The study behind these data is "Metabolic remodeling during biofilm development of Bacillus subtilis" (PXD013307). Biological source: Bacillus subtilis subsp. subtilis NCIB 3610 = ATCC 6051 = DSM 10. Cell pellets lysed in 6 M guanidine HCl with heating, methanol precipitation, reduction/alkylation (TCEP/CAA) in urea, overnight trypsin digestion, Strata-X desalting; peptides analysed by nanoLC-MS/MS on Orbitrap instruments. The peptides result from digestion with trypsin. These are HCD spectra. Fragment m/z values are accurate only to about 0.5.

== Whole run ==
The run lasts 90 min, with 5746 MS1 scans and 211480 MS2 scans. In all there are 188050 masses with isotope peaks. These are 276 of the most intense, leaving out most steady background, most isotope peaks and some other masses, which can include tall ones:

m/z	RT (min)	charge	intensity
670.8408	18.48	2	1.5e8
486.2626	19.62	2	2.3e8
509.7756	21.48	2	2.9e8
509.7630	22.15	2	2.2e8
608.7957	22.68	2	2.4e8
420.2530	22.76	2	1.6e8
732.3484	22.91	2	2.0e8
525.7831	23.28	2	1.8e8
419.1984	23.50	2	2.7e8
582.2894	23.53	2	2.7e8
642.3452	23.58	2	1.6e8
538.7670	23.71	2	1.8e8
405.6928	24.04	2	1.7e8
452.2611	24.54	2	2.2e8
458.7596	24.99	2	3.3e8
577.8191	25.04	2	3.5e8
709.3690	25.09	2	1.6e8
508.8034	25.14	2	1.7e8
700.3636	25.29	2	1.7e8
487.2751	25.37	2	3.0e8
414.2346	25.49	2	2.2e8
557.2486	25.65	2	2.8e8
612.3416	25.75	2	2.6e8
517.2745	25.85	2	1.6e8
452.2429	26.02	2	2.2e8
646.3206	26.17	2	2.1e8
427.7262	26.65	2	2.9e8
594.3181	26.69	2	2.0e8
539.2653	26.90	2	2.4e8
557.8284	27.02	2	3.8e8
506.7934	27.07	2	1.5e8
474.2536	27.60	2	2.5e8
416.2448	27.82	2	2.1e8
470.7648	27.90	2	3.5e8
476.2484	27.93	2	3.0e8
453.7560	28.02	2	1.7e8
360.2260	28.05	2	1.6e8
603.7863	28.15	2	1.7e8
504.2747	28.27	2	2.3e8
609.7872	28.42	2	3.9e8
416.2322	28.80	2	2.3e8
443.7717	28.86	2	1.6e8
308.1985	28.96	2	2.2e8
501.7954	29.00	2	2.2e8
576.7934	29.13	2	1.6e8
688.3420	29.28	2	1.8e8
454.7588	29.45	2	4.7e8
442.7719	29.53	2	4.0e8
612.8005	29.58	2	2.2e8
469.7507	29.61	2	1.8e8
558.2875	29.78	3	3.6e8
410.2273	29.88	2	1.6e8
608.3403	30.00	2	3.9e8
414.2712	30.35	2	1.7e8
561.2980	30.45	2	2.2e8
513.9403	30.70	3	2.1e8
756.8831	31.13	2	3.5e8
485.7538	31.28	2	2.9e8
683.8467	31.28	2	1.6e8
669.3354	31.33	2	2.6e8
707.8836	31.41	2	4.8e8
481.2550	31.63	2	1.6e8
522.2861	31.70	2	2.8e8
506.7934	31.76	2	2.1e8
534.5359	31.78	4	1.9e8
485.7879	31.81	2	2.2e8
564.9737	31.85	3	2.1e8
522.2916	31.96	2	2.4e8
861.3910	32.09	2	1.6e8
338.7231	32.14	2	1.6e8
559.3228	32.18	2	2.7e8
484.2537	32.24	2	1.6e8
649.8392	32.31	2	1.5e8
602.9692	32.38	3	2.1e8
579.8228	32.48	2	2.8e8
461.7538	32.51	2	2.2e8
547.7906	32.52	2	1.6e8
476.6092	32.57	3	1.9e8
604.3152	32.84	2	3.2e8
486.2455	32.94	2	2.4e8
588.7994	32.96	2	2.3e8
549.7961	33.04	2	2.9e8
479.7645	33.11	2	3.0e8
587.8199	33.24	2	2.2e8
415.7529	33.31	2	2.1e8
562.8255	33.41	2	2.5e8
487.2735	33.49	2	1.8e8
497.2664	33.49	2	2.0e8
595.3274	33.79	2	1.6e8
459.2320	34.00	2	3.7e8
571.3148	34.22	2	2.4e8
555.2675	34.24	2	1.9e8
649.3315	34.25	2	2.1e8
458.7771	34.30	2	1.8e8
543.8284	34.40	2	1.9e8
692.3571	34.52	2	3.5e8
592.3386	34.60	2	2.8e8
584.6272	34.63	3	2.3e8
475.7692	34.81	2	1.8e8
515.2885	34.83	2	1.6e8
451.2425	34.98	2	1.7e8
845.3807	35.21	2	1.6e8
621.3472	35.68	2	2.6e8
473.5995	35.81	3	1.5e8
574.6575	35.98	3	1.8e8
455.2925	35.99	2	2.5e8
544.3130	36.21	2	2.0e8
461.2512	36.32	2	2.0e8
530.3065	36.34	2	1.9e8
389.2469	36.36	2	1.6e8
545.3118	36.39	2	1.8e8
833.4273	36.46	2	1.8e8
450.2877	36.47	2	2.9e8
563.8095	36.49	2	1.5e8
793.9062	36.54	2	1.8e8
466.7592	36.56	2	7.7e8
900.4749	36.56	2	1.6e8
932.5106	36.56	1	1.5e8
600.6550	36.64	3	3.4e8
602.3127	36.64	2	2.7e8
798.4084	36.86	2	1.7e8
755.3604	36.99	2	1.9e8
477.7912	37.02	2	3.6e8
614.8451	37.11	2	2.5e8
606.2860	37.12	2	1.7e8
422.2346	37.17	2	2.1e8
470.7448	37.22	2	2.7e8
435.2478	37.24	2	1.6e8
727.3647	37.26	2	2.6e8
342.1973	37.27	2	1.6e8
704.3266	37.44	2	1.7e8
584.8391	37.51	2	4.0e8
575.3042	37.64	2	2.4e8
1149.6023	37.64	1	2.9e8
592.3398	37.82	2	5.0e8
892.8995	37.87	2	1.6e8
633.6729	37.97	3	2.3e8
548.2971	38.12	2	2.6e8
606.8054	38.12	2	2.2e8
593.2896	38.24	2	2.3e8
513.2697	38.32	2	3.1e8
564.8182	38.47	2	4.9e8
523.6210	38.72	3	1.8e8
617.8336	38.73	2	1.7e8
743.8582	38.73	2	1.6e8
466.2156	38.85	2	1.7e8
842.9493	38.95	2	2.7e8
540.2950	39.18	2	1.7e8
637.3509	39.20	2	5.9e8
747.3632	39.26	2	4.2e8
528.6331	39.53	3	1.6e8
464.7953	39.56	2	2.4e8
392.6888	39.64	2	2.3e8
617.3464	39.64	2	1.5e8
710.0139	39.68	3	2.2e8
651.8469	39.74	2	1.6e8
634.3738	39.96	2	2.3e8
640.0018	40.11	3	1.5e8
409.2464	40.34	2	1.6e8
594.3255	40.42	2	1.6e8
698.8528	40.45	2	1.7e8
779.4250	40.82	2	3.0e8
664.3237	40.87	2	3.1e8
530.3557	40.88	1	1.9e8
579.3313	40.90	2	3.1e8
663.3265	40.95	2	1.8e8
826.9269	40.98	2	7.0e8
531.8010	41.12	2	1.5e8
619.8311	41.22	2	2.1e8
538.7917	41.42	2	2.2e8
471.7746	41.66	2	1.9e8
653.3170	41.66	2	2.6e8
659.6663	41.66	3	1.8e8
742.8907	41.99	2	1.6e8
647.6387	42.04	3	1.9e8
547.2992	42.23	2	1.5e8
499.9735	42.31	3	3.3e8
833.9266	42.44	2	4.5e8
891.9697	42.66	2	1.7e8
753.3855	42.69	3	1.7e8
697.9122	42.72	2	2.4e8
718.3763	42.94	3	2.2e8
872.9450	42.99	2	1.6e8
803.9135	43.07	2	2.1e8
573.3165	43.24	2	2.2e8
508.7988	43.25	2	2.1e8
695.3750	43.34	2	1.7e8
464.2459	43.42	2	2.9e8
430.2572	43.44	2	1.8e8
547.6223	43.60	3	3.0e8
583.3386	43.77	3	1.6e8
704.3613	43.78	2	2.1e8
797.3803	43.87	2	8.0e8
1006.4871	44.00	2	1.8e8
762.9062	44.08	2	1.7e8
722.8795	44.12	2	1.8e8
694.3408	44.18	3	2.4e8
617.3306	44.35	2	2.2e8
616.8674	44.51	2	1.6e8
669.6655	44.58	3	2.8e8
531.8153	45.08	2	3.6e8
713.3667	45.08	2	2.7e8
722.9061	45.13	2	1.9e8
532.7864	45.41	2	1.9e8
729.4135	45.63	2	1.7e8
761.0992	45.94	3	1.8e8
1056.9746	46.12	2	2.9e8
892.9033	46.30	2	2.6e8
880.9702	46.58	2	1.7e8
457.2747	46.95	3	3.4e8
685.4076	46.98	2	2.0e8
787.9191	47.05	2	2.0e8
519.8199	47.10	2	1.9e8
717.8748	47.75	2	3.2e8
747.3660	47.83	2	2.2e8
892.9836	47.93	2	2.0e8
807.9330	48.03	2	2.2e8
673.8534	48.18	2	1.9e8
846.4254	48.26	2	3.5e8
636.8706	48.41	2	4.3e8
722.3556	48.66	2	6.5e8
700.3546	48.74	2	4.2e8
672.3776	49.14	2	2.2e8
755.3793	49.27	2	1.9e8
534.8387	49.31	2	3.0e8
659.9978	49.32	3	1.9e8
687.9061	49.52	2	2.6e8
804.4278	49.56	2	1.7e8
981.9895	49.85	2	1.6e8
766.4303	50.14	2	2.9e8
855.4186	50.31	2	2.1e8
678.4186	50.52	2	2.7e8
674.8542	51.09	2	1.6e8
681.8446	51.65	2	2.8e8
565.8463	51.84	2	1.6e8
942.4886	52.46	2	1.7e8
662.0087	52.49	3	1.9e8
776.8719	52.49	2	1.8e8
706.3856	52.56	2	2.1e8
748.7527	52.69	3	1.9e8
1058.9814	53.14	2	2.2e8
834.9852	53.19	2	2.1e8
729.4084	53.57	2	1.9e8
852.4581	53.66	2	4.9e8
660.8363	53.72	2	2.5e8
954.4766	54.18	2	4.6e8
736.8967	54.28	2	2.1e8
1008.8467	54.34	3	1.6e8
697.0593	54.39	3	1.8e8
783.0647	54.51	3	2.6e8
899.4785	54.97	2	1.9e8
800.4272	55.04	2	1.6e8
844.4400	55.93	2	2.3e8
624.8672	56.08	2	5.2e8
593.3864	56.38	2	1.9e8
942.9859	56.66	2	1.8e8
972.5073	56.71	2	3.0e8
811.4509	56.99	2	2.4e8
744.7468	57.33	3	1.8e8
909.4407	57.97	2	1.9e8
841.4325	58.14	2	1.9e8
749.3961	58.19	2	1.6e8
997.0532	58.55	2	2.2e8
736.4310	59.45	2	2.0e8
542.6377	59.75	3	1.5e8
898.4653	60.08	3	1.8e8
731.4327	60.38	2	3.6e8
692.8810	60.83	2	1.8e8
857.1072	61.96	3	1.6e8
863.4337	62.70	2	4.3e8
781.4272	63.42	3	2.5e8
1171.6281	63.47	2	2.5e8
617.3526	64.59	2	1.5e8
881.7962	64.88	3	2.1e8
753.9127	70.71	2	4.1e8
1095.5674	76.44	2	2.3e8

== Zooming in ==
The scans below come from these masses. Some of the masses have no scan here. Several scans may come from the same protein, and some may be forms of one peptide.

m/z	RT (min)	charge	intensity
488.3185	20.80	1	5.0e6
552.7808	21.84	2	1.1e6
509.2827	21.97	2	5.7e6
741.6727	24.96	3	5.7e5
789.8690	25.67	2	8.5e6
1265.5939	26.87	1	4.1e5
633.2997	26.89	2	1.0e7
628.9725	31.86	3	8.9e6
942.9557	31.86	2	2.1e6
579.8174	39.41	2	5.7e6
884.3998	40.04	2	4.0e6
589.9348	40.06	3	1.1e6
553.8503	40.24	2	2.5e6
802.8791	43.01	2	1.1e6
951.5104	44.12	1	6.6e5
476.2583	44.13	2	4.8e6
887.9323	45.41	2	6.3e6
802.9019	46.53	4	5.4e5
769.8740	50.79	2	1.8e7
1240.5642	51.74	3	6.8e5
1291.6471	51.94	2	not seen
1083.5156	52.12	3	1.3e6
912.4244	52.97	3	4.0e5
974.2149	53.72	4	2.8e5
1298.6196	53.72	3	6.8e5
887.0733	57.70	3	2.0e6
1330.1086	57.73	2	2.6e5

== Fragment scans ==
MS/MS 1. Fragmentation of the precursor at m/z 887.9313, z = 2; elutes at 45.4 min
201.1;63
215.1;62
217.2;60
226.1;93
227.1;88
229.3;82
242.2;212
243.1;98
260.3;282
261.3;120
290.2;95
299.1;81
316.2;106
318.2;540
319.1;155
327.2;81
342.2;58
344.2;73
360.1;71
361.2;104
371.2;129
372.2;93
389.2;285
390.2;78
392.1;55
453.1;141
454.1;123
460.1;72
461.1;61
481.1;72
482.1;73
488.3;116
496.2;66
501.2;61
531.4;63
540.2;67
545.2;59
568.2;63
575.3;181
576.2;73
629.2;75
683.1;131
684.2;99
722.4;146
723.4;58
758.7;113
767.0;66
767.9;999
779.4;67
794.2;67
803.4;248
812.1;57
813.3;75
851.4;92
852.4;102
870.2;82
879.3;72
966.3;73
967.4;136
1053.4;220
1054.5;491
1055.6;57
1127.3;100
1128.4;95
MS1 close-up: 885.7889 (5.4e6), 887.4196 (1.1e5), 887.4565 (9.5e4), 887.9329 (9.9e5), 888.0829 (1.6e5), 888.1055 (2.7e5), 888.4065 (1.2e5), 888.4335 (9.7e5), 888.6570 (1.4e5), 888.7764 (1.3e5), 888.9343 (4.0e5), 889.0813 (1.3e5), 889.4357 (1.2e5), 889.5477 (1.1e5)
Annotated peaks: 260.3 -> y2 +LK | 389.2 -> y3 +E | 488.3 -> y4 +V | 575.3 -> y5 +S | 851.4 -> y7 +EF | 966.3 -> y8 +D | 767.9 -> y13 2+ | 371.2 -> y3-H2O | 242.2 -> b3 or y2-H2O | 722.4 -> b7 or y6 | 1053.4 -> b10 or y9 | 390.2 -> y3 M+1 | 576.2 -> y5 M+1
Possible peptides:
1. VAAPGYYSDEFSVELK [secure]
From: Bacillopeptidase F (bpr, P16397)

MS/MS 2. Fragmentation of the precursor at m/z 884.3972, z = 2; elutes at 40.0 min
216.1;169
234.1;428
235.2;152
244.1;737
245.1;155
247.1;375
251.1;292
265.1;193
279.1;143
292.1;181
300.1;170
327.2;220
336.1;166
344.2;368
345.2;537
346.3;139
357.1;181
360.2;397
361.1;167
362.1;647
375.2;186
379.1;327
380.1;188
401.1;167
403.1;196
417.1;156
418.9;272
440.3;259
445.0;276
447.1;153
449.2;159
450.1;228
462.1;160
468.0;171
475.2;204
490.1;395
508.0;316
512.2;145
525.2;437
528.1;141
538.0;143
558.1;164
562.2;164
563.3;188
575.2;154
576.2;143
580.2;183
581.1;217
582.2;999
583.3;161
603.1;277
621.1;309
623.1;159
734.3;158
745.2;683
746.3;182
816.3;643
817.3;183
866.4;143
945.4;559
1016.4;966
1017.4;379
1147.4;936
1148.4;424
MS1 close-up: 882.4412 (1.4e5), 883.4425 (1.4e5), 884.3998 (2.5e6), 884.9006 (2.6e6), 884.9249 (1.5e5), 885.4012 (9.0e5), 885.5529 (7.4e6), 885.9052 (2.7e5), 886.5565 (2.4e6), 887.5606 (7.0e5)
Annotated peaks: 234.1 -> y2 +SK | 362.1 -> y3 +Q | 525.2 -> y4 +Y | 582.2 -> y5 +G | 745.2 -> y6 +Y | 816.3 -> y7 +A | 945.4 -> y8 +E | 1016.4 -> y9 +A | 1147.4 -> y10 +M | 244.1 -> b3 +AGD | 508.0 -> b5 +YT | 621.1 -> b6 +L | 490.1 -> b5-H2O | 603.1 -> b6-H2O | 734.3 -> b7-H2O | 379.1 -> a4 | 216.1 -> a3 or y2-H2O | 583.3 -> y5 M+1 | 746.3 -> y6 M+1 | 817.3 -> y7 M+1 | 1017.4 -> y9 M+1 | 1148.4 -> y10 M+1
Possible peptides:
1. AGDYTLMAEAYGYQSK [secure]
From: Bacillopeptidase F (bpr, P16397)

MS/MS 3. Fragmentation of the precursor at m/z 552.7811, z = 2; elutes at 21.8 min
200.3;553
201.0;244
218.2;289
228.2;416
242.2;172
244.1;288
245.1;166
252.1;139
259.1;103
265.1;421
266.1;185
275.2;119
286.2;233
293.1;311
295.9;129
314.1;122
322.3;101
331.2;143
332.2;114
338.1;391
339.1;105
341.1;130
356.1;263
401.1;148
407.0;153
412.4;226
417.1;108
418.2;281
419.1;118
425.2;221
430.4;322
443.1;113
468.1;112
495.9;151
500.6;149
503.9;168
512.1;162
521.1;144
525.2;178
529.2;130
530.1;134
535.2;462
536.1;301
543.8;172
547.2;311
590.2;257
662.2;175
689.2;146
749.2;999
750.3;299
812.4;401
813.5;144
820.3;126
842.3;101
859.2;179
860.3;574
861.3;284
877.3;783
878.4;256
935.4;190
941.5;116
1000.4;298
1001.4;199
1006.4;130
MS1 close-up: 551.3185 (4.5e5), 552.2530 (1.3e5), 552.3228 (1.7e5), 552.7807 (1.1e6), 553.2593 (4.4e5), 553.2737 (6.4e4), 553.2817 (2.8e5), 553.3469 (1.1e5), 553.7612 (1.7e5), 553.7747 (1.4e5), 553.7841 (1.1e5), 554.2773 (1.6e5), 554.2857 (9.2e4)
Annotated peaks: 218.2 -> y2 +AK | 331.2 -> y3 +I | 418.2 -> y4 +S | 547.2 -> y5 +E | 662.2 -> y6 +D | 749.2 -> y7 +S | 877.3 -> y8 +Q | 495.9 -> y9 2+ +L | 228.2 -> b2 +NL | 356.1 -> b3 +Q | 443.1 -> b4 +S | 201.0 -> y2-NH3 | 314.1 -> y3-NH3 | 529.2 -> y5-H2O | 860.3 -> y8-NH3 | 338.1 -> b3-H2O | 425.2 -> b4-H2O | 543.8 -> precursor-H2O 2+ | 750.3 -> y7 M+1 | 861.3 -> y8-NH3 M+1 | 878.4 -> y8 M+1
Possible peptides:
1. NLQSDESIAK [secure]
From: Bacillopeptidase F (bpr, P16397)

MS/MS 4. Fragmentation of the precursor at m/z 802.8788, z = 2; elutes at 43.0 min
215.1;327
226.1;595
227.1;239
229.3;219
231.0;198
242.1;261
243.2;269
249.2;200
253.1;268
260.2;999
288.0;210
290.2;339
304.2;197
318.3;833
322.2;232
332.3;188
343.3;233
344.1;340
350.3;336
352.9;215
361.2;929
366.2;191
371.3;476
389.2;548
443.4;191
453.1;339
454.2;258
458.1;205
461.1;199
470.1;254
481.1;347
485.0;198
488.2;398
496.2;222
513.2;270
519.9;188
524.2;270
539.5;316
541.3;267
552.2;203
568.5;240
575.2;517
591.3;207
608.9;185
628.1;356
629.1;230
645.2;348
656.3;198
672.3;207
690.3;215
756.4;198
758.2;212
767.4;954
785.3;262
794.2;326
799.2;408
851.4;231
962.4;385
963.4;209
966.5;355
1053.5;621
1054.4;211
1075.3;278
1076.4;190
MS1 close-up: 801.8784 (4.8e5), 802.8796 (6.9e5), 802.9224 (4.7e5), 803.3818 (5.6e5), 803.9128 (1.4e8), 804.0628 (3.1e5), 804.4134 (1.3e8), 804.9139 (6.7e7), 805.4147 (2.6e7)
Compared with scan 1, the neutral mass is about 170.11 Da lighter. Recurring here: scan 1's y2, y4, y5, y7, y8 and y13 2+.
Annotated peaks: 260.2 -> y2 +LK | 488.2 -> y4 +VE | 575.2 -> y5 +S | 851.4 -> y7 +EF | 966.5 -> y8 +D | 1053.5 -> y9 +S | 608.9 -> y10 2+ +Y | 690.3 -> y11 2+ +Y | 767.4 -> y13 2+ +PG | 226.1 -> b3 +APG | 552.2 -> b5 +YY | 242.1 -> y2-H2O | 243.2 -> y2-NH3 | 524.2 -> a5 | 389.2 -> y3 or b4 | 794.2 -> precursor-H2O 2+ | 1054.4 -> y9 M+1
Possible peptides:
1. APGYYSDEFSVELK [secure]
From: Bacillopeptidase F (bpr, P16397)

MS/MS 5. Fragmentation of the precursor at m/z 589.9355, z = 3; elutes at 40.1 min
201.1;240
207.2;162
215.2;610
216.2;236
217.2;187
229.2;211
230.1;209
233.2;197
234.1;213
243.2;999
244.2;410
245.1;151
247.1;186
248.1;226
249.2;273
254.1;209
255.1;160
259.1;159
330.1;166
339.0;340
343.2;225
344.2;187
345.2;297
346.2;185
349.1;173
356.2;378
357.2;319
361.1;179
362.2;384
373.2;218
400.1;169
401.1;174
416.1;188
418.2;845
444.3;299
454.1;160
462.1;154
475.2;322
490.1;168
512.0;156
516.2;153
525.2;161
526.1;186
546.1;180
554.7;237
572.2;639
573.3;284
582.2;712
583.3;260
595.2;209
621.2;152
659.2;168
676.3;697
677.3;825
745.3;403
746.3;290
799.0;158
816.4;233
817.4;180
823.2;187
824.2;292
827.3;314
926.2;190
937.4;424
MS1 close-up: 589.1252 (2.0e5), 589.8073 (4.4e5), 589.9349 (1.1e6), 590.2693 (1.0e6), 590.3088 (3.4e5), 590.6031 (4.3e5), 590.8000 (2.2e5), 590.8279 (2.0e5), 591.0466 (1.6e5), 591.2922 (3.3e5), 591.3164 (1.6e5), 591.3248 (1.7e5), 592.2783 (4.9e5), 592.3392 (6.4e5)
Same neutral mass as scan 2, at another charge and at about the same time. Shared peaks include that scan's b6, y2, y3, y4, y5, y6 and y7.
Annotated peaks: 234.1 -> y2 +SK | 362.2 -> y3 +Q | 525.2 -> y4 +Y | 582.2 -> y5 +G | 745.3 -> y6 +Y | 816.4 -> y7 +A | 621.2 -> b6 | 823.2 -> b8 +MA | 345.2 -> y3-NH3 | 490.1 -> b5-H2O | 583.3 -> y5 M+1
Possible peptides:
1. AGDYTLMAEAYGYQSK [secure]
From: Bacillopeptidase F (bpr, P16397)

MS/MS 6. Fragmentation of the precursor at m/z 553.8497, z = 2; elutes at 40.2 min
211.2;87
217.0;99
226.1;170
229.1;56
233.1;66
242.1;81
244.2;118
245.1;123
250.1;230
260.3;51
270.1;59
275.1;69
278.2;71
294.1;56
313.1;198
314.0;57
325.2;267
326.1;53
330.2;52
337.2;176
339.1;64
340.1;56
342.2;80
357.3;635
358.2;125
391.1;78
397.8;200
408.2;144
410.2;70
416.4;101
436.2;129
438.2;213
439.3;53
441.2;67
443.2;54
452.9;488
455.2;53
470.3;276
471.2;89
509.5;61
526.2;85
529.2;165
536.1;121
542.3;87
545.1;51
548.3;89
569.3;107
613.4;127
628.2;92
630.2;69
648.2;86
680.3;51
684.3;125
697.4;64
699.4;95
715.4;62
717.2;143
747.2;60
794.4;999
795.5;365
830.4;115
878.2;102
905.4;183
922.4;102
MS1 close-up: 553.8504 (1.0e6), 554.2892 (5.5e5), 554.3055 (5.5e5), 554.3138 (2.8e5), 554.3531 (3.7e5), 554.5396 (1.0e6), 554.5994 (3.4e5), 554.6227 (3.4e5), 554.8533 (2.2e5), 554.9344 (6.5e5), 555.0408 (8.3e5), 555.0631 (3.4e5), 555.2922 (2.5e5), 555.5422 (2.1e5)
Annotated peaks: 260.3 -> y2 +LK | 357.3 -> y3 +P | 470.3 -> y4 +L | 569.3 -> y5 +V | 697.4 -> y6 +Q | 794.4 -> y7 +P | 397.8 -> y7 2+ | 922.4 -> y8 +Q | 313.1 -> b3 +AIQ | 410.2 -> b4 +P | 242.1 -> y2-H2O | 680.3 -> y6-NH3 | 830.4 -> b8-NH3 | 358.2 -> y3 M+1 | 471.2 -> y4 M+1 | 795.5 -> y7 M+1
Possible peptides:
1. AIQPQVLPLK [secure]
From: Bacillopeptidase F (bpr, P16397)

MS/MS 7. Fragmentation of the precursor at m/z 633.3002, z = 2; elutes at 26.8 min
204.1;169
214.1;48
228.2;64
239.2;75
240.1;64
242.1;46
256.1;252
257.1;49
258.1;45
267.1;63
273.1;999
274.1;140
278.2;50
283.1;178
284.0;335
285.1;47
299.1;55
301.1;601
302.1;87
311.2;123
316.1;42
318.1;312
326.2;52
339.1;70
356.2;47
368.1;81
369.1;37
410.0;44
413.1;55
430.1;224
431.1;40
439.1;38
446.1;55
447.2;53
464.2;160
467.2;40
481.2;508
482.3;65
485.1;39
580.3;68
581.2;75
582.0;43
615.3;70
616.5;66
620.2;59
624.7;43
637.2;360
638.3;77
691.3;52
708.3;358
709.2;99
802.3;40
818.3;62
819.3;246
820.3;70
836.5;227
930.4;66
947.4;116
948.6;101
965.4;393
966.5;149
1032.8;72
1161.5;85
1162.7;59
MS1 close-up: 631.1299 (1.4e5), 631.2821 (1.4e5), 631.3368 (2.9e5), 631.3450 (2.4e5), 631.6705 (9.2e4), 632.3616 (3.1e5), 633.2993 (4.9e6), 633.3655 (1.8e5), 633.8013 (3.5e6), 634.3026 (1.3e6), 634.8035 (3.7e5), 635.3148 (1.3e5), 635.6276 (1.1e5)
Annotated peaks: 204.1 -> y2 +GK | 318.1 -> y3 +N | 481.2 -> y4 +Y | 580.3 -> y5 +V | 637.2 -> y6 +G | 708.3 -> y7 +A | 836.5 -> y8 +Q | 965.4 -> y9 +E | 301.1 -> b2 +NW | 430.1 -> b3 +E | 464.2 -> y4-NH3 | 620.2 -> y6-NH3 | 691.3 -> y7-NH3 | 819.3 -> y8-NH3 | 947.4 -> y9-H2O | 283.1 -> b2-H2O | 284.0 -> b2-NH3 | 413.1 -> b3-NH3 | 930.4 -> b8-H2O | 273.1 -> a2 | 431.1 -> b3 M+1 | 482.3 -> y4 M+1 | 638.3 -> y6 M+1 | 709.2 -> y7 M+1 | 820.3 -> y8-NH3 M+1 | 966.5 -> y9 M+1
Possible peptides:
1. NWEQAGVYNGK [secure]
From: Bacillopeptidase F (bpr, P16397)

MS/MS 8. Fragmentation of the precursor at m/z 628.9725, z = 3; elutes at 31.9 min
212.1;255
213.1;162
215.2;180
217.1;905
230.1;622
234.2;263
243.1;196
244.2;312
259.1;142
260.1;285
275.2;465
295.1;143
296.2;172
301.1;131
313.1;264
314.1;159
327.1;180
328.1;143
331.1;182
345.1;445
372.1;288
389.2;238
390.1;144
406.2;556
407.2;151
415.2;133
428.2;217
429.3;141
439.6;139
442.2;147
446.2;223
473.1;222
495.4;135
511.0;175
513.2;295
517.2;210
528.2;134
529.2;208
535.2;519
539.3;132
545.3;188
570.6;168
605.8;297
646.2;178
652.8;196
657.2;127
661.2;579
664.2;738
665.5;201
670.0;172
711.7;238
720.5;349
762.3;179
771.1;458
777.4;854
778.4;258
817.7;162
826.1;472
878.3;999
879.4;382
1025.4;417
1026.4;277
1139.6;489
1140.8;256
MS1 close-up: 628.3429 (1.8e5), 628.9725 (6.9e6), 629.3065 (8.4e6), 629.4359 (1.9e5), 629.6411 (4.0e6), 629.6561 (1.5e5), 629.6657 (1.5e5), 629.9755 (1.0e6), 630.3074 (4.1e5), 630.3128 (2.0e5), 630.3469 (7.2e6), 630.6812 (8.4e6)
Annotated peaks: 275.2 -> y2 +KK | 406.2 -> y3 +M | 535.2 -> y4 +E | 664.2 -> y5 +E | 777.4 -> y6 +L | 878.3 -> y7 +T | 439.6 -> y7 2+ | 1025.4 -> y8 +F | 513.2 -> y8 2+ | 1139.6 -> y9 +N | 570.6 -> y9 2+ | 605.8 -> y10 2+ +A | 670.0 -> y11 2+ +Q | 720.5 -> y12 2+ +T | 771.1 -> y13 2+ +T | 217.1 -> b2 +TD | 345.1 -> b3 +Q | 446.2 -> b4 +T | 517.2 -> y4-H2O | 646.2 -> y5-H2O | 327.1 -> b3-H2O | 428.2 -> b4-H2O | 529.2 -> b5-H2O | 657.2 -> b6-H2O | 495.4 -> b9-H2O 2+ | 389.2 -> y3-NH3 or y6 2+ | 407.2 -> y3 M+1 | 778.4 -> y6 M+1 | 879.4 -> y7 M+1 | 1026.4 -> y8 M+1
Possible peptides:
1. TDQTTQANFTLEEMKK [secure]
From: Bacillopeptidase F (bpr, P16397)

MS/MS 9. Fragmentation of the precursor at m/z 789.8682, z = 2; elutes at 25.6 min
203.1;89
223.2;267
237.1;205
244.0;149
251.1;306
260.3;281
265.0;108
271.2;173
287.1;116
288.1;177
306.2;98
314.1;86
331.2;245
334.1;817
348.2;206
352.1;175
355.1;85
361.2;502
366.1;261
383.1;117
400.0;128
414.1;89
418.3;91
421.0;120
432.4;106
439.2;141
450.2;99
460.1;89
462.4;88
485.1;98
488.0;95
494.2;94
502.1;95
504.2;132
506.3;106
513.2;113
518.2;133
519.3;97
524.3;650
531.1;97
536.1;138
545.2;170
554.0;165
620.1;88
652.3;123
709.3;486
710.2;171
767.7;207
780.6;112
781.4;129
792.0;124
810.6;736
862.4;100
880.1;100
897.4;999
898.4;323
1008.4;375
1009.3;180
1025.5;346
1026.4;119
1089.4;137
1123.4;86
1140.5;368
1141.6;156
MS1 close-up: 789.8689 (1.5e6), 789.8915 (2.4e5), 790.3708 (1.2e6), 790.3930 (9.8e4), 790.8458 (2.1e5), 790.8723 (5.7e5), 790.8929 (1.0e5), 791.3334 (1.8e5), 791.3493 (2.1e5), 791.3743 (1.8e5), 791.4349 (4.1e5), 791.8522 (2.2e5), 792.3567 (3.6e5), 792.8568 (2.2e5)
Annotated peaks: 260.3 -> y2 +LK | 361.2 -> y3 +T | 524.3 -> y4 +Y | 652.3 -> y5 +Q | 709.3 -> y6 +G | 810.6 -> y7 +T | 897.4 -> y8 +S | 1025.5 -> y9 +Q | 1140.5 -> y10 +D | 352.1 -> b3 +STY | 439.2 -> b4 +S | 506.3 -> y4-H2O | 1123.4 -> y10-NH3 | 334.1 -> b3-H2O | 536.1 -> b5-H2O | 710.2 -> y6 M+1 | 898.4 -> y8 M+1 | 1026.4 -> y9 M+1 | 1141.6 -> y10 M+1
Possible peptides:
1. STYSDQSTGQYTLK [secure]
From: Bacillopeptidase F (bpr, P16397)

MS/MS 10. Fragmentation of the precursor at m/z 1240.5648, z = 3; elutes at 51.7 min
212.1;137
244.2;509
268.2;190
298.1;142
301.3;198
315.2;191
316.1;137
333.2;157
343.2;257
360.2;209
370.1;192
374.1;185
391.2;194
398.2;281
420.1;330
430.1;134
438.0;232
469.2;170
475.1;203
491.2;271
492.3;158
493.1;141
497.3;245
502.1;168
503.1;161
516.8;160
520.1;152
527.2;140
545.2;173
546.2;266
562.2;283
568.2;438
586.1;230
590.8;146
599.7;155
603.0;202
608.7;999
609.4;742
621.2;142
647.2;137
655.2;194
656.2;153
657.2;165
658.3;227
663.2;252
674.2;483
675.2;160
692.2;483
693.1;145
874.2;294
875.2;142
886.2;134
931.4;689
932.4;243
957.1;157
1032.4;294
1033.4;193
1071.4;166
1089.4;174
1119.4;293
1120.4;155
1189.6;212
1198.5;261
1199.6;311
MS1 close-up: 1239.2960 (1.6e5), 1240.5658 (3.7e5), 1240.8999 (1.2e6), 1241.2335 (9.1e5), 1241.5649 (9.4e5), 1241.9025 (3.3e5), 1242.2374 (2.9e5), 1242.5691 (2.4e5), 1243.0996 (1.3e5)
Annotated peaks: 333.2 -> y3 +GEK | 420.1 -> y4 +S | 491.2 -> y5 +A | 562.2 -> y6 +A | 663.2 -> y7 +T | 874.2 -> y9 +PN | 931.4 -> y10 +G | 1032.4 -> y11 +T | 516.8 -> y11 2+ | 1119.4 -> y12 +S | 608.7 -> y13 2+ +P | 658.3 -> y14 2+ +V | 244.2 -> b2 +QD | 391.2 -> b3 +F | 520.1 -> b4 +E | 621.2 -> b5 +T | 692.2 -> b6 +A | 1089.4 -> b10 | 1198.5 -> y13-H2O | 502.1 -> b4-H2O | 674.2 -> b6-H2O | 886.2 -> b9-NH3 | 1071.4 -> b10-H2O | 545.2 -> y6-NH3 or b10 2+ | 693.1 -> b6 M+1 | 875.2 -> y9 M+1 | 932.4 -> y10 M+1 | 1033.4 -> y11 M+1 | 1120.4 -> y12 M+1
Possible peptides:
1. QDFETAPGGWVASGTNNNWEWGVPSTGPNTAASGEK [probable]
From: Bacillopeptidase F (bpr, P16397)

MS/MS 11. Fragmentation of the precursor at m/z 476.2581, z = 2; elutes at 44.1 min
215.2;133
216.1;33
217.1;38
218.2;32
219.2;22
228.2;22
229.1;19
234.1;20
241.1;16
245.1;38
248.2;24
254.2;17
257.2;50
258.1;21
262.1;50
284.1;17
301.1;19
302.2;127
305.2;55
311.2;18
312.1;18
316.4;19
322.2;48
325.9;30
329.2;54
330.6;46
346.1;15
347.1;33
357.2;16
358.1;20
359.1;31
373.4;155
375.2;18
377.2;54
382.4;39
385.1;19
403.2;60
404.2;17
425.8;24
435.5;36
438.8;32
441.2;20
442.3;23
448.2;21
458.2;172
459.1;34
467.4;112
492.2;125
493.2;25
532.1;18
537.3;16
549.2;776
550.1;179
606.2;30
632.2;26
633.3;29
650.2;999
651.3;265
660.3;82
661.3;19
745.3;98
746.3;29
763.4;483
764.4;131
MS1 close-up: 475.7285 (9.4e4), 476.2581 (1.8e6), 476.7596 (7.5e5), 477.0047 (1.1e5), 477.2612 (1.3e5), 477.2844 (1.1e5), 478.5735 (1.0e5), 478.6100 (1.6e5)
Annotated peaks: 322.2 -> y2 +FR | 492.2 -> y4 +GL | 549.2 -> y5 +G | 650.2 -> y6 +T | 763.4 -> y7 +L | 302.2 -> b3 +GML | 403.2 -> b4 +T | 305.2 -> y2-NH3 | 633.3 -> y6-NH3 | 373.4 -> y7-H2O 2+ | 442.3 -> b5-H2O | 467.4 -> precursor-H2O 2+ | 404.2 -> b4 M+1 | 493.2 -> y4 M+1 | 550.1 -> y5 M+1 | 651.3 -> y6 M+1 | 764.4 -> y7 M+1
Possible peptides:
1. GMLTGGLFR [secure]
From: Bacillopeptidase F (bpr, P16397)

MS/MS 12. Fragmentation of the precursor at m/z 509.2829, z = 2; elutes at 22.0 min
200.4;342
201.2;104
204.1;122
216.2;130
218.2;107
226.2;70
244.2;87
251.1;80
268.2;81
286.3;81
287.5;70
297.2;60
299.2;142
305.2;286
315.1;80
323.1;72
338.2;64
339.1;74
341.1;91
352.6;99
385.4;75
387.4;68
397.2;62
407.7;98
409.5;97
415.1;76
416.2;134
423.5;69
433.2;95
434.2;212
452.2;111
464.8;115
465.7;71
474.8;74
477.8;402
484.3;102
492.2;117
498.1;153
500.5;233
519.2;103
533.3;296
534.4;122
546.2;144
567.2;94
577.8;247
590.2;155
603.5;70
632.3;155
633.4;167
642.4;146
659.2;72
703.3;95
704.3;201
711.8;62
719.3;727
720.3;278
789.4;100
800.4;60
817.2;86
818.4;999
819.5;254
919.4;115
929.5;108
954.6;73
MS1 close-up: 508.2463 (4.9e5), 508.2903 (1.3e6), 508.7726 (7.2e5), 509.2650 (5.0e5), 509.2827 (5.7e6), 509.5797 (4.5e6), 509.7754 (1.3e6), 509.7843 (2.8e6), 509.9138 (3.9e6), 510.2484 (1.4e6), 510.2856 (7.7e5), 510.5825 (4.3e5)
Annotated peaks: 204.1 -> y2 +GK | 305.2 -> y3 +T | 434.2 -> y4 +E | 533.3 -> y5 +V | 632.3 -> y6 +V | 719.3 -> y7 +S | 818.4 -> y8 +V | 299.2 -> b3 +AQV | 800.4 -> y8-H2O | 929.5 -> y9-NH3 | 567.2 -> b6-NH3 | 500.5 -> precursor-H2O 2+ | 534.4 -> y5 M+1 | 720.3 -> y7 M+1 | 819.5 -> y8 M+1
Possible peptides:
1. AQVSVVETGK [secure]
From: Bacillopeptidase F (bpr, P16397)

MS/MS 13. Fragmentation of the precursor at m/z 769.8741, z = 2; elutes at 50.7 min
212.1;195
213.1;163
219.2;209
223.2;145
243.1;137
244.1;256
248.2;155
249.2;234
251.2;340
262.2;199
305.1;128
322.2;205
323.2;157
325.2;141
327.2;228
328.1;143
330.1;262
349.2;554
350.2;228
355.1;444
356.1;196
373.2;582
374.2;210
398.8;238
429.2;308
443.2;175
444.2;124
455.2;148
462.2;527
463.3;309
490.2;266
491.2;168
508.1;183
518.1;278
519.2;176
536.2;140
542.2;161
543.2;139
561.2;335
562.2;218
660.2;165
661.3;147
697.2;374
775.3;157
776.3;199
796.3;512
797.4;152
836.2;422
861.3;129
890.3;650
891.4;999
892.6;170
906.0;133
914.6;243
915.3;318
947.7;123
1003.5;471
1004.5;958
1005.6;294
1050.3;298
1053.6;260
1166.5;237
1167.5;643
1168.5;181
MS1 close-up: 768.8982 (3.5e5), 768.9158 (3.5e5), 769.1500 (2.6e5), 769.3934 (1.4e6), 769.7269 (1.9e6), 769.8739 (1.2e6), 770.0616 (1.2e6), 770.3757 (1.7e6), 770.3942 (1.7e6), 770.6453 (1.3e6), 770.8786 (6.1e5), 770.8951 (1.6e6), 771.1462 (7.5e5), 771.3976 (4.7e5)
Annotated peaks: 262.2 -> y2 +DK | 349.2 -> y3 +S | 462.2 -> y4 +L | 561.2 -> y5 +V | 660.2 -> y6 +V | 775.3 -> y7 +D | 890.3 -> y8 +D | 1003.5 -> y9 +I | 1166.5 -> y10 +Y | 373.2 -> b3 +EGW | 536.2 -> b4 +Y | 244.1 -> y2-H2O | 355.1 -> b3-H2O | 518.1 -> b4-H2O | 861.3 -> b7-H2O | 508.1 -> a4 | 374.2 -> b3 M+1
Possible peptides:
1. EGWYIDDVVLSDK [secure]
From: Bacillopeptidase F (bpr, P16397)

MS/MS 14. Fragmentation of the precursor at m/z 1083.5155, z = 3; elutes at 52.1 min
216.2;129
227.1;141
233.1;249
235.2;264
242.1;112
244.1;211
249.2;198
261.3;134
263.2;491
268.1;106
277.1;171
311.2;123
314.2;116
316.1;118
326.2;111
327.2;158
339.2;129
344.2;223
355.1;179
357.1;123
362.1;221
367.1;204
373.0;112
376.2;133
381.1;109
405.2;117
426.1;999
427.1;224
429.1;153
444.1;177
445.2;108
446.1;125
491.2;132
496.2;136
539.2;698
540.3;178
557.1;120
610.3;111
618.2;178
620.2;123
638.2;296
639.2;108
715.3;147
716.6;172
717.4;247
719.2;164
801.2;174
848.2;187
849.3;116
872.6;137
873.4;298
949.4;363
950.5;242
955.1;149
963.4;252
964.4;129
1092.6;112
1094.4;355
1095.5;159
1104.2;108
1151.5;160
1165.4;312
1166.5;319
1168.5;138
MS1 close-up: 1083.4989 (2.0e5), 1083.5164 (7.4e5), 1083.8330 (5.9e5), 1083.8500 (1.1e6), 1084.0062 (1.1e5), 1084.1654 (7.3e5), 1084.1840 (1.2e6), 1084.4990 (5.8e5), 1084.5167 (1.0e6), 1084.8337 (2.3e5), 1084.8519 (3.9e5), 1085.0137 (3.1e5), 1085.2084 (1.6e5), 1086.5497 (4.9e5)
Annotated peaks: 618.2 -> y6 | 719.2 -> y7 +T | 848.2 -> y8 +E | 963.4 -> y9 +D | 1094.4 -> y10 +M | 1165.4 -> y11 +A | 1104.2 -> y21 2+ | 1168.5 -> y22 2+ +Q | 263.2 -> b2 +DF | 426.1 -> b3 +Y | 539.2 -> b4 +L | 638.2 -> b5 +V | 801.2 -> b6 +Y | 620.2 -> b5-H2O | 610.3 -> a5 | 427.1 -> b3 M+1 | 540.3 -> b4 M+1 | 639.2 -> b5 M+1 | 849.3 -> y8 M+1 | 964.4 -> y9 M+1 | 1095.5 -> y10 M+1
Possible peptides:
1. DFYLVYIQSKPDPYSPGLAMDETGQNSGR [secure]
From: Bacillopeptidase F (bpr, P16397)

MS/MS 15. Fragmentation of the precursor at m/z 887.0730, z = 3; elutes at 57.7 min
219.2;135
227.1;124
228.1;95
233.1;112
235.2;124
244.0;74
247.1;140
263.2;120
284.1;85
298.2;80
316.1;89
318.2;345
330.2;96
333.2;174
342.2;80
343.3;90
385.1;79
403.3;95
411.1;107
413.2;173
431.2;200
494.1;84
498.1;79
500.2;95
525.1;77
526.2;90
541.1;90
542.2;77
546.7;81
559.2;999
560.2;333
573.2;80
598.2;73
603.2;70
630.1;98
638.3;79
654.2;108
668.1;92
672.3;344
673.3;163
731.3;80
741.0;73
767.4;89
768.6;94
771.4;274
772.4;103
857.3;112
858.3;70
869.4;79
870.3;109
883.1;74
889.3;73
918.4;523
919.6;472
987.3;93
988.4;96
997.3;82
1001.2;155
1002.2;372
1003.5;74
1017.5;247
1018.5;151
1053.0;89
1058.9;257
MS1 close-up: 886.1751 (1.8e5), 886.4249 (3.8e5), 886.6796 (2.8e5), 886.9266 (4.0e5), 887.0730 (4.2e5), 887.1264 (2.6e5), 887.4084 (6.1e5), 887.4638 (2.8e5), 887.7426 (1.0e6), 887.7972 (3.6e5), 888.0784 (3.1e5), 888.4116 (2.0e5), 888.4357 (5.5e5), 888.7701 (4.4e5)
Annotated peaks: 333.2 -> y3 +GEK | 559.2 -> y5 +PE | 672.3 -> y6 +L | 771.4 -> y7 +V | 918.4 -> y8 +F | 1017.5 -> y9 +V | 889.3 -> y15 2+ | 411.1 -> b3 +SWH | 525.1 -> b4 +N | 263.2 -> b4 2+ | 638.3 -> b5 +L | 767.4 -> b6 +E | 997.3 -> b8 +DD | 630.1 -> b10 2+ +FD | 316.1 -> y3-NH3 | 731.3 -> b12-H2O 2+ | 560.2 -> y5 M+1 | 673.3 -> y6 M+1 | 772.4 -> y7 M+1 | 1018.5 -> y9 M+1
Possible peptides:
1. SWHNLEDDFDYGYVFVLPEGEK [secure]
From: Bacillopeptidase F (bpr, P16397)

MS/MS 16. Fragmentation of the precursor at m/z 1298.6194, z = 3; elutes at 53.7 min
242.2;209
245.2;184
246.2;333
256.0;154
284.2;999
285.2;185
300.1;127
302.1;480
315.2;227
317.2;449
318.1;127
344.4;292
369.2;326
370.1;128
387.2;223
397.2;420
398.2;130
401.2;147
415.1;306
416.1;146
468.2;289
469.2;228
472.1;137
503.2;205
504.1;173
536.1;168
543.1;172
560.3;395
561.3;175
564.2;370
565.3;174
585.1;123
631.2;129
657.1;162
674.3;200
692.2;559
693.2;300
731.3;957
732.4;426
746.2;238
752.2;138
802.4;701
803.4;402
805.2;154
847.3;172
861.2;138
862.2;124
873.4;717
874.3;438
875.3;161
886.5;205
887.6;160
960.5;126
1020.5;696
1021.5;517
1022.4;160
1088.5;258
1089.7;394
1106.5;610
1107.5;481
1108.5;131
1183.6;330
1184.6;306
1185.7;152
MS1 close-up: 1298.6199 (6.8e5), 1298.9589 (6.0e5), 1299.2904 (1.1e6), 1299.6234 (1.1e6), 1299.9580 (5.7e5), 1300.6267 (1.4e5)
Annotated peaks: 246.2 -> y2 +VK | 317.2 -> y3 +A | 503.2 -> y4 +W | 560.3 -> y5 +G | 674.3 -> y6 +N | 731.3 -> y7 +G | 802.4 -> y8 +A | 873.4 -> y9 +A | 1020.5 -> y10 +F | 1183.6 -> y11 +Y | 302.1 -> b3 +ETA | 415.1 -> b4 +L | 886.5 -> b8 | 1106.5 -> b10 +GY | 300.1 -> y3-NH3 | 1088.5 -> b10-H2O | 387.2 -> a4 | 561.3 -> y5 M+1 | 732.4 -> y7 M+1 | 803.4 -> y8 M+1 | 874.3 -> y9 M+1 | 1021.5 -> y10 M+1 | 1107.5 -> b10 M+1 | 1184.6 -> y11 M+1
Possible peptides:
1. ETALKPFVGYPGEIAYDDGTAENANSYFAAGNGWAVK [secure]
From: Bacillopeptidase F (bpr, P16397)

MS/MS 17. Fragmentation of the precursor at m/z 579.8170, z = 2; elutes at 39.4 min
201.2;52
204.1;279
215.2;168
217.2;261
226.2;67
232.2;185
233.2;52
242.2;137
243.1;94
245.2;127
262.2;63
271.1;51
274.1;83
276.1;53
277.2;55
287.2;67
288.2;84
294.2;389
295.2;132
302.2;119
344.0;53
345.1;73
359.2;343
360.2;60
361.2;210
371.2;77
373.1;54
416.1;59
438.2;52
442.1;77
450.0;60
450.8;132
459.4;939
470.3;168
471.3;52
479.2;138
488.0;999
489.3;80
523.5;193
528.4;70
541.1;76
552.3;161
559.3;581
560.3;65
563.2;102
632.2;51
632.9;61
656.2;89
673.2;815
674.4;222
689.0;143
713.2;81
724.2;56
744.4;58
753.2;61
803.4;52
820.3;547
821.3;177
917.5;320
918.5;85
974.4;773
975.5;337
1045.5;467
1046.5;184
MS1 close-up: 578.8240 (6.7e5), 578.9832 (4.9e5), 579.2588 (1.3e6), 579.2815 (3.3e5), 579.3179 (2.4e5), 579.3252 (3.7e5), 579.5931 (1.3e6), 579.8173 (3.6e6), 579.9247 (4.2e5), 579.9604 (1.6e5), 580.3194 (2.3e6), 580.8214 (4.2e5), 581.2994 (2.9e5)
Annotated peaks: 288.2 -> y2 +LR | 359.2 -> y3 +A | 559.3 -> y5 +AE | 673.2 -> y6 +N | 820.3 -> y7 +F | 917.5 -> y8 +P | 459.4 -> y8 2+ | 974.4 -> y9 +G | 488.0 -> y9 2+ | 1045.5 -> y10 +A | 523.5 -> y10 2+ | 242.2 -> b3 +IAG | 470.3 -> y4-H2O | 803.4 -> y7-NH3 | 360.2 -> y3 M+1 | 560.3 -> y5 M+1 | 674.4 -> y6 M+1 | 821.3 -> y7 M+1 | 918.5 -> y8 M+1 | 975.5 -> y9 M+1 | 1046.5 -> y10 M+1
Possible peptides:
1. IAGPFNAEALR [secure]
From: Bacillopeptidase F (bpr, P16397)

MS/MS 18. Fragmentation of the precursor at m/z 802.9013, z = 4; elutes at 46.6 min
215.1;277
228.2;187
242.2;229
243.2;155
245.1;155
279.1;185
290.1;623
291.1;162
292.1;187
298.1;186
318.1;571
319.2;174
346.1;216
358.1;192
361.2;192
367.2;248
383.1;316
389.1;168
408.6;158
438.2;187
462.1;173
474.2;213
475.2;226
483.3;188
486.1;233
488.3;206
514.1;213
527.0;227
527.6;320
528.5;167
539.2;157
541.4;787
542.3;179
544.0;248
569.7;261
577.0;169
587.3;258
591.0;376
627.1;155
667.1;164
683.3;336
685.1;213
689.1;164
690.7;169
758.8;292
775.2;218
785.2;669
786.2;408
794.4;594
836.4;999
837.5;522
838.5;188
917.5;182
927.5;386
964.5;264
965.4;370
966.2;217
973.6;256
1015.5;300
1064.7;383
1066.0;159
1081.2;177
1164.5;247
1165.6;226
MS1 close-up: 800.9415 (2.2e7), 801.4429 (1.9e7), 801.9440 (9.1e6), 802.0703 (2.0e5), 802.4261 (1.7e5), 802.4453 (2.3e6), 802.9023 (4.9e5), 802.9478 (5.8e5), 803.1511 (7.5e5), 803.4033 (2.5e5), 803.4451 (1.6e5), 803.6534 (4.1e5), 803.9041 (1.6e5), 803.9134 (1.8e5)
Annotated peaks: 367.2 -> y3 +GYK | 438.2 -> y4 +A | 539.2 -> y5 +T | 836.4 -> y8 +PSI | 964.5 -> y9 +K | 1164.5 -> y11 +TV | 965.4 -> y18 2+ | 1015.5 -> y19 2+ +V | 1064.7 -> y20 2+ +V | 318.1 -> b2 +WM | 683.3 -> b5 +IHD | 541.4 -> b9 2+ | 591.0 -> b10 2+ +V | 785.2 -> b14 2+ | 973.6 -> b17 2+ +VYD | 292.1 -> y2-H2O | 290.1 -> a2 | 837.5 -> y8 M+1 | 1165.6 -> y11 M+1
Possible peptides:
1. WMIHDFGGHVVSSDVYDVTVKPSITAGYK [secure]
From: Bacillopeptidase F (bpr, P16397)

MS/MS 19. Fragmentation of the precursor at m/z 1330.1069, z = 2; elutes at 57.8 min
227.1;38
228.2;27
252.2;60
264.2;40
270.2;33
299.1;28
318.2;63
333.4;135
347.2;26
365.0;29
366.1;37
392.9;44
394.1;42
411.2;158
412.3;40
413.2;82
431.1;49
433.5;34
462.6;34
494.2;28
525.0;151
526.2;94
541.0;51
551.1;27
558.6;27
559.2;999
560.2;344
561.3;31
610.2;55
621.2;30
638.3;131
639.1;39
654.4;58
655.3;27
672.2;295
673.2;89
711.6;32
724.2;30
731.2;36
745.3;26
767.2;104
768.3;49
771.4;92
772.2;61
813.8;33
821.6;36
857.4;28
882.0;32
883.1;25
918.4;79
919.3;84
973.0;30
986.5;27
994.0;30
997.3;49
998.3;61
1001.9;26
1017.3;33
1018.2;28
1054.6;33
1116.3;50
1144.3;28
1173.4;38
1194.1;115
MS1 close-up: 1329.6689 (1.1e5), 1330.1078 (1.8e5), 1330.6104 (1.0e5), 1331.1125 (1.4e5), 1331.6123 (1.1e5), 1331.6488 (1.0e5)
Same neutral mass as scan 15, at another charge and at about the same time. Shared peaks include that scan's b4, b5, b6, b8, y5, y6, y7 and y8.
Annotated peaks: 559.2 -> y5 | 672.2 -> y6 +L | 771.4 -> y7 +V | 918.4 -> y8 +F | 411.2 -> b3 +SWH | 525.0 -> b4 +N | 638.3 -> b5 +L | 767.2 -> b6 +E | 997.3 -> b8 +DD | 1144.3 -> b9 +F | 392.9 -> b3-H2O | 621.2 -> b5-NH3 | 610.2 -> a5 | 412.3 -> b3 M+1 | 560.2 -> y5 M+1 | 639.1 -> b5 M+1 | 673.2 -> y6 M+1 | 768.3 -> b6 M+1
Possible peptides:
1. SWHNLEDDFDYGYVFVLPEGEK [secure]
From: Bacillopeptidase F (bpr, P16397)

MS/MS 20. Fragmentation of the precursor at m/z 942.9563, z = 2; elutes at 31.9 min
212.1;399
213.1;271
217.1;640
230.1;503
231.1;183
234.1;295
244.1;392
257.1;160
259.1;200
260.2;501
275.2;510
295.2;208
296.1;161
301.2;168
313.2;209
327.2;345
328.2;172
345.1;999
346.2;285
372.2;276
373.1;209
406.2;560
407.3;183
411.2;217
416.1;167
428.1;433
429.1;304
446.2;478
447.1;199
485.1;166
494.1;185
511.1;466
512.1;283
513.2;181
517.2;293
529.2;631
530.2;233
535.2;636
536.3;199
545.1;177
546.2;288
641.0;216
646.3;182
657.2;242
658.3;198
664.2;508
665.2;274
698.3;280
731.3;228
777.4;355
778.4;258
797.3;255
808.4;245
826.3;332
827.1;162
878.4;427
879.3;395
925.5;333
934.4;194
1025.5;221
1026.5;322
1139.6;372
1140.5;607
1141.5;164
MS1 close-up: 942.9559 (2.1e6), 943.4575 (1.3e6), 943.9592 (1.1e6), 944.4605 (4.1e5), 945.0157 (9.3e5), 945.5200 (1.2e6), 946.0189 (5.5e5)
Same neutral mass as scan 8, in a different charge state and at about the same time. The peaks in common include scan 8's y2, y3, y4, y5, y6, y7, y8 and y9.
Annotated peaks: 275.2 -> y2 +KK | 406.2 -> y3 +M | 535.2 -> y4 +E | 664.2 -> y5 +E | 777.4 -> y6 +L | 878.4 -> y7 +T | 1025.5 -> y8 +F | 1139.6 -> y9 +N | 217.1 -> b2 +TD | 345.1 -> b3 +Q | 446.2 -> b4 +T | 257.1 -> y2-H2O | 646.3 -> y5-H2O | 428.1 -> b4-H2O | 529.2 -> b5-H2O | 657.2 -> b6-H2O | 407.3 -> y3 M+1 | 447.1 -> b4 M+1 | 536.3 -> y4 M+1 | 665.2 -> y5 M+1
Possible peptides:
1. TDQTTQANFTLEEMKK [secure]
From: Bacillopeptidase F (bpr, P16397)

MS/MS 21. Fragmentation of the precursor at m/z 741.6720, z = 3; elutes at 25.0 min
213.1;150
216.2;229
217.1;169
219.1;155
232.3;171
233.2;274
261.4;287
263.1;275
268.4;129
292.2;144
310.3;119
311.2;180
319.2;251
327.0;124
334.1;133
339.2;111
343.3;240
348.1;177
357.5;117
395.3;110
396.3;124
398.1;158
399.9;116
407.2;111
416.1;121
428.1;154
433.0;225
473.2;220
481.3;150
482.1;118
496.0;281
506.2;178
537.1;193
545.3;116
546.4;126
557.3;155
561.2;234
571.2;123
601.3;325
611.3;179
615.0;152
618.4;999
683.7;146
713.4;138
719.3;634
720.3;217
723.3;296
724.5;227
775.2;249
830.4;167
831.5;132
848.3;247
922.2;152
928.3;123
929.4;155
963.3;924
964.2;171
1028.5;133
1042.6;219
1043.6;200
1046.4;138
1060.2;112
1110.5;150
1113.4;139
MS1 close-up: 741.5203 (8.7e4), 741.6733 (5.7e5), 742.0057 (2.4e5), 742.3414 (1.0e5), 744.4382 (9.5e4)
Against scan 14, the neutral mass is about 1025.53 Da lighter. The peaks in common include scan 14's y6, y7, y8 and y9.
Annotated peaks: 232.3 -> y2 +GR | 319.2 -> y3 +S | 433.0 -> y4 +N | 561.2 -> y5 +Q | 618.4 -> y6 +G | 719.3 -> y7 +T | 848.3 -> y8 +E | 963.3 -> y9 +D | 1110.5 -> y10 +M[+15.9949] | 216.2 -> b2 +SK | 428.1 -> b4 +PD | 263.1 -> b5 2+ +P | 775.2 -> b7 +YS | 929.4 -> b9 +PG | 1042.6 -> b10 +L | 1113.4 -> b11 +A | 557.3 -> b11 2+ | 601.3 -> y6-NH3 | 830.4 -> y8-H2O | 720.3 -> y7 M+1 | 964.2 -> y9 M+1
Possible peptides:
1. SKPDPYSPGLAM[+15.9949]DETGQNSGR [secure]
From: Bacillopeptidase F (bpr, P16397)

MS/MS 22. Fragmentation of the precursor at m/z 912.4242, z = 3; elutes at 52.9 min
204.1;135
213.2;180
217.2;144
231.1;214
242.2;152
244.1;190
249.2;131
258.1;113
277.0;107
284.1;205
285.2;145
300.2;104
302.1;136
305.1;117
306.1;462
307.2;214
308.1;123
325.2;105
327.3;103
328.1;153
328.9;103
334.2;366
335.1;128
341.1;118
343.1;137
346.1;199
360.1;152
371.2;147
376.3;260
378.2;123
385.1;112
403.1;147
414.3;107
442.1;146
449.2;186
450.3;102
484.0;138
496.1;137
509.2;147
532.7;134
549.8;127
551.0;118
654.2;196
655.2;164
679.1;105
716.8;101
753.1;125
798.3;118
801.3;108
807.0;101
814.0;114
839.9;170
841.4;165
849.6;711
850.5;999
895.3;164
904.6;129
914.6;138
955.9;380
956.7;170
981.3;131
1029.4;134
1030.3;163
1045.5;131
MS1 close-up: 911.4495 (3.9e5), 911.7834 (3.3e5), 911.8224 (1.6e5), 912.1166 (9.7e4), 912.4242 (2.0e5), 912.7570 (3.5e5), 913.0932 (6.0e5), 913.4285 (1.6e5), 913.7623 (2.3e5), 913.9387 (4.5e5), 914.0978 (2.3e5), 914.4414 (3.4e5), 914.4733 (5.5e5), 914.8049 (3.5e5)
Annotated peaks: 204.1 -> y2 +GK | 305.1 -> y3 +T | 376.3 -> y4 +A | 654.2 -> y6 +YD | 981.3 -> y9 +VEV | 849.6 -> y16 2+ | 955.9 -> y18 2+ +PD | 1029.4 -> y19 2+ +F | 334.2 -> b2 +FW | 449.2 -> b3 +D | 679.1 -> b5 +TE | 814.0 -> b14 2+ | 306.1 -> a2
Possible peptides:
1. FWDTEFPDPGGTEFKVEVYDATGK [secure]
From: Bacillopeptidase F (bpr, P16397)

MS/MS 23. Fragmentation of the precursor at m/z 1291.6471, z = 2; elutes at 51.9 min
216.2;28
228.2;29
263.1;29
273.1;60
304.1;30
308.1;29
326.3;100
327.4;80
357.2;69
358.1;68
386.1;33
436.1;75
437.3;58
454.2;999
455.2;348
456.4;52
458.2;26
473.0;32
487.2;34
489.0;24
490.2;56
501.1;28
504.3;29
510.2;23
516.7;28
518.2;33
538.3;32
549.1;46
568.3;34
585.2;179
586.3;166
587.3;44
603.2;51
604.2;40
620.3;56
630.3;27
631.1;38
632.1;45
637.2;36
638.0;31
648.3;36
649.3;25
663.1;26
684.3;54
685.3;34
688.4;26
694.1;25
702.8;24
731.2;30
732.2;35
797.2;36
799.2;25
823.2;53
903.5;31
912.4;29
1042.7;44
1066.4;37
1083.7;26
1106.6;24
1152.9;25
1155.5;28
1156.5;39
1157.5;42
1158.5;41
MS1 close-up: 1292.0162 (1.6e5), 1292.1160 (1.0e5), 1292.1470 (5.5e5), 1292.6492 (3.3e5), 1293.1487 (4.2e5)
Annotated peaks: 357.2 -> y3 +PIK | 454.2 -> y4 +P | 585.2 -> y5 +M | 684.3 -> y6 +V | 1156.5 -> y10 | 263.1 -> b2 +VY | 648.3 -> b6 | 568.3 -> y5-NH3 | 518.2 -> b5-NH3 | 630.3 -> b6-H2O | 731.2 -> b7-H2O | 732.2 -> b7-NH3 | 1066.4 -> b10-NH3 | 620.3 -> a6 | 455.2 -> y4 M+1
Possible peptides:
1. VYGTNLTGNYANSANMNLVMPPIK [probable]
From: Bacillopeptidase F (bpr, P16397)

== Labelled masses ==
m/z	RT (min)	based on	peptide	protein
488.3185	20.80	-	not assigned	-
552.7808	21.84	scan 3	NLQSDESIAK	bpr
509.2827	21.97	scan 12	AQVSVVETGK	bpr
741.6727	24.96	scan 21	SKPDPYSPGLAM[+15.9949]DETGQNSGR	bpr
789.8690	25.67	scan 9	STYSDQSTGQYTLK	bpr
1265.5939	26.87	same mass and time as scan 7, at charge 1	NWEQAGVYNGK	bpr
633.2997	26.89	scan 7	NWEQAGVYNGK	bpr
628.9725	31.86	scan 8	TDQTTQANFTLEEMKK	bpr
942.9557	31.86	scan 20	TDQTTQANFTLEEMKK	bpr
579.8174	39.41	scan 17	IAGPFNAEALR	bpr
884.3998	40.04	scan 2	AGDYTLMAEAYGYQSK	bpr
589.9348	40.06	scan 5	AGDYTLMAEAYGYQSK	bpr
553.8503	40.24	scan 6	AIQPQVLPLK	bpr
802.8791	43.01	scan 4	APGYYSDEFSVELK	bpr
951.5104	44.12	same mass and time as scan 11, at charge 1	GMLTGGLFR	bpr
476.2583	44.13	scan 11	GMLTGGLFR	bpr
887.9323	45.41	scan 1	VAAPGYYSDEFSVELK	bpr
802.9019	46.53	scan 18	WMIHDFGGHVVSSDVYDVTVKPSITAGYK	bpr
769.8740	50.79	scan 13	EGWYIDDVVLSDK	bpr
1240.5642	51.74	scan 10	QDFETAPGGWVASGTNNNWEWGVPSTGPNTAASGEK	bpr
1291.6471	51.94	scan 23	VYGTNLTGNYANSANMNLVMPPIK	bpr
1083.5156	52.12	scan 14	DFYLVYIQSKPDPYSPGLAMDETGQNSGR	bpr
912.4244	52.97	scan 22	FWDTEFPDPGGTEFKVEVYDATGK	bpr
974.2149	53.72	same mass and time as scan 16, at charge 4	ETALKPFVGYPGEIAYDDGTAENANSYFAAGNGWAVK	bpr
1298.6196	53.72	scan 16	ETALKPFVGYPGEIAYDDGTAENANSYFAAGNGWAVK	bpr
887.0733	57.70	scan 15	SWHNLEDDFDYGYVFVLPEGEK	bpr
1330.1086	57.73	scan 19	SWHNLEDDFDYGYVFVLPEGEK	bpr

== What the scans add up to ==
- Scans 1, 2, 3, 4, 5, 6, 7, 8, 9, 10, 11, 12, 13, 14, 15, 16, 17, 18, 19, 20, 21, 22 and 23: 20 peptides of Bacillopeptidase F (bpr, P16397). These scans cover residues 611-699, 712-744, 768-790, 834-867, 870-885, 893-908, 961-976, 982-1018, 1028-1060, 1068-1078 and 1097-1125 of its 1433 residues.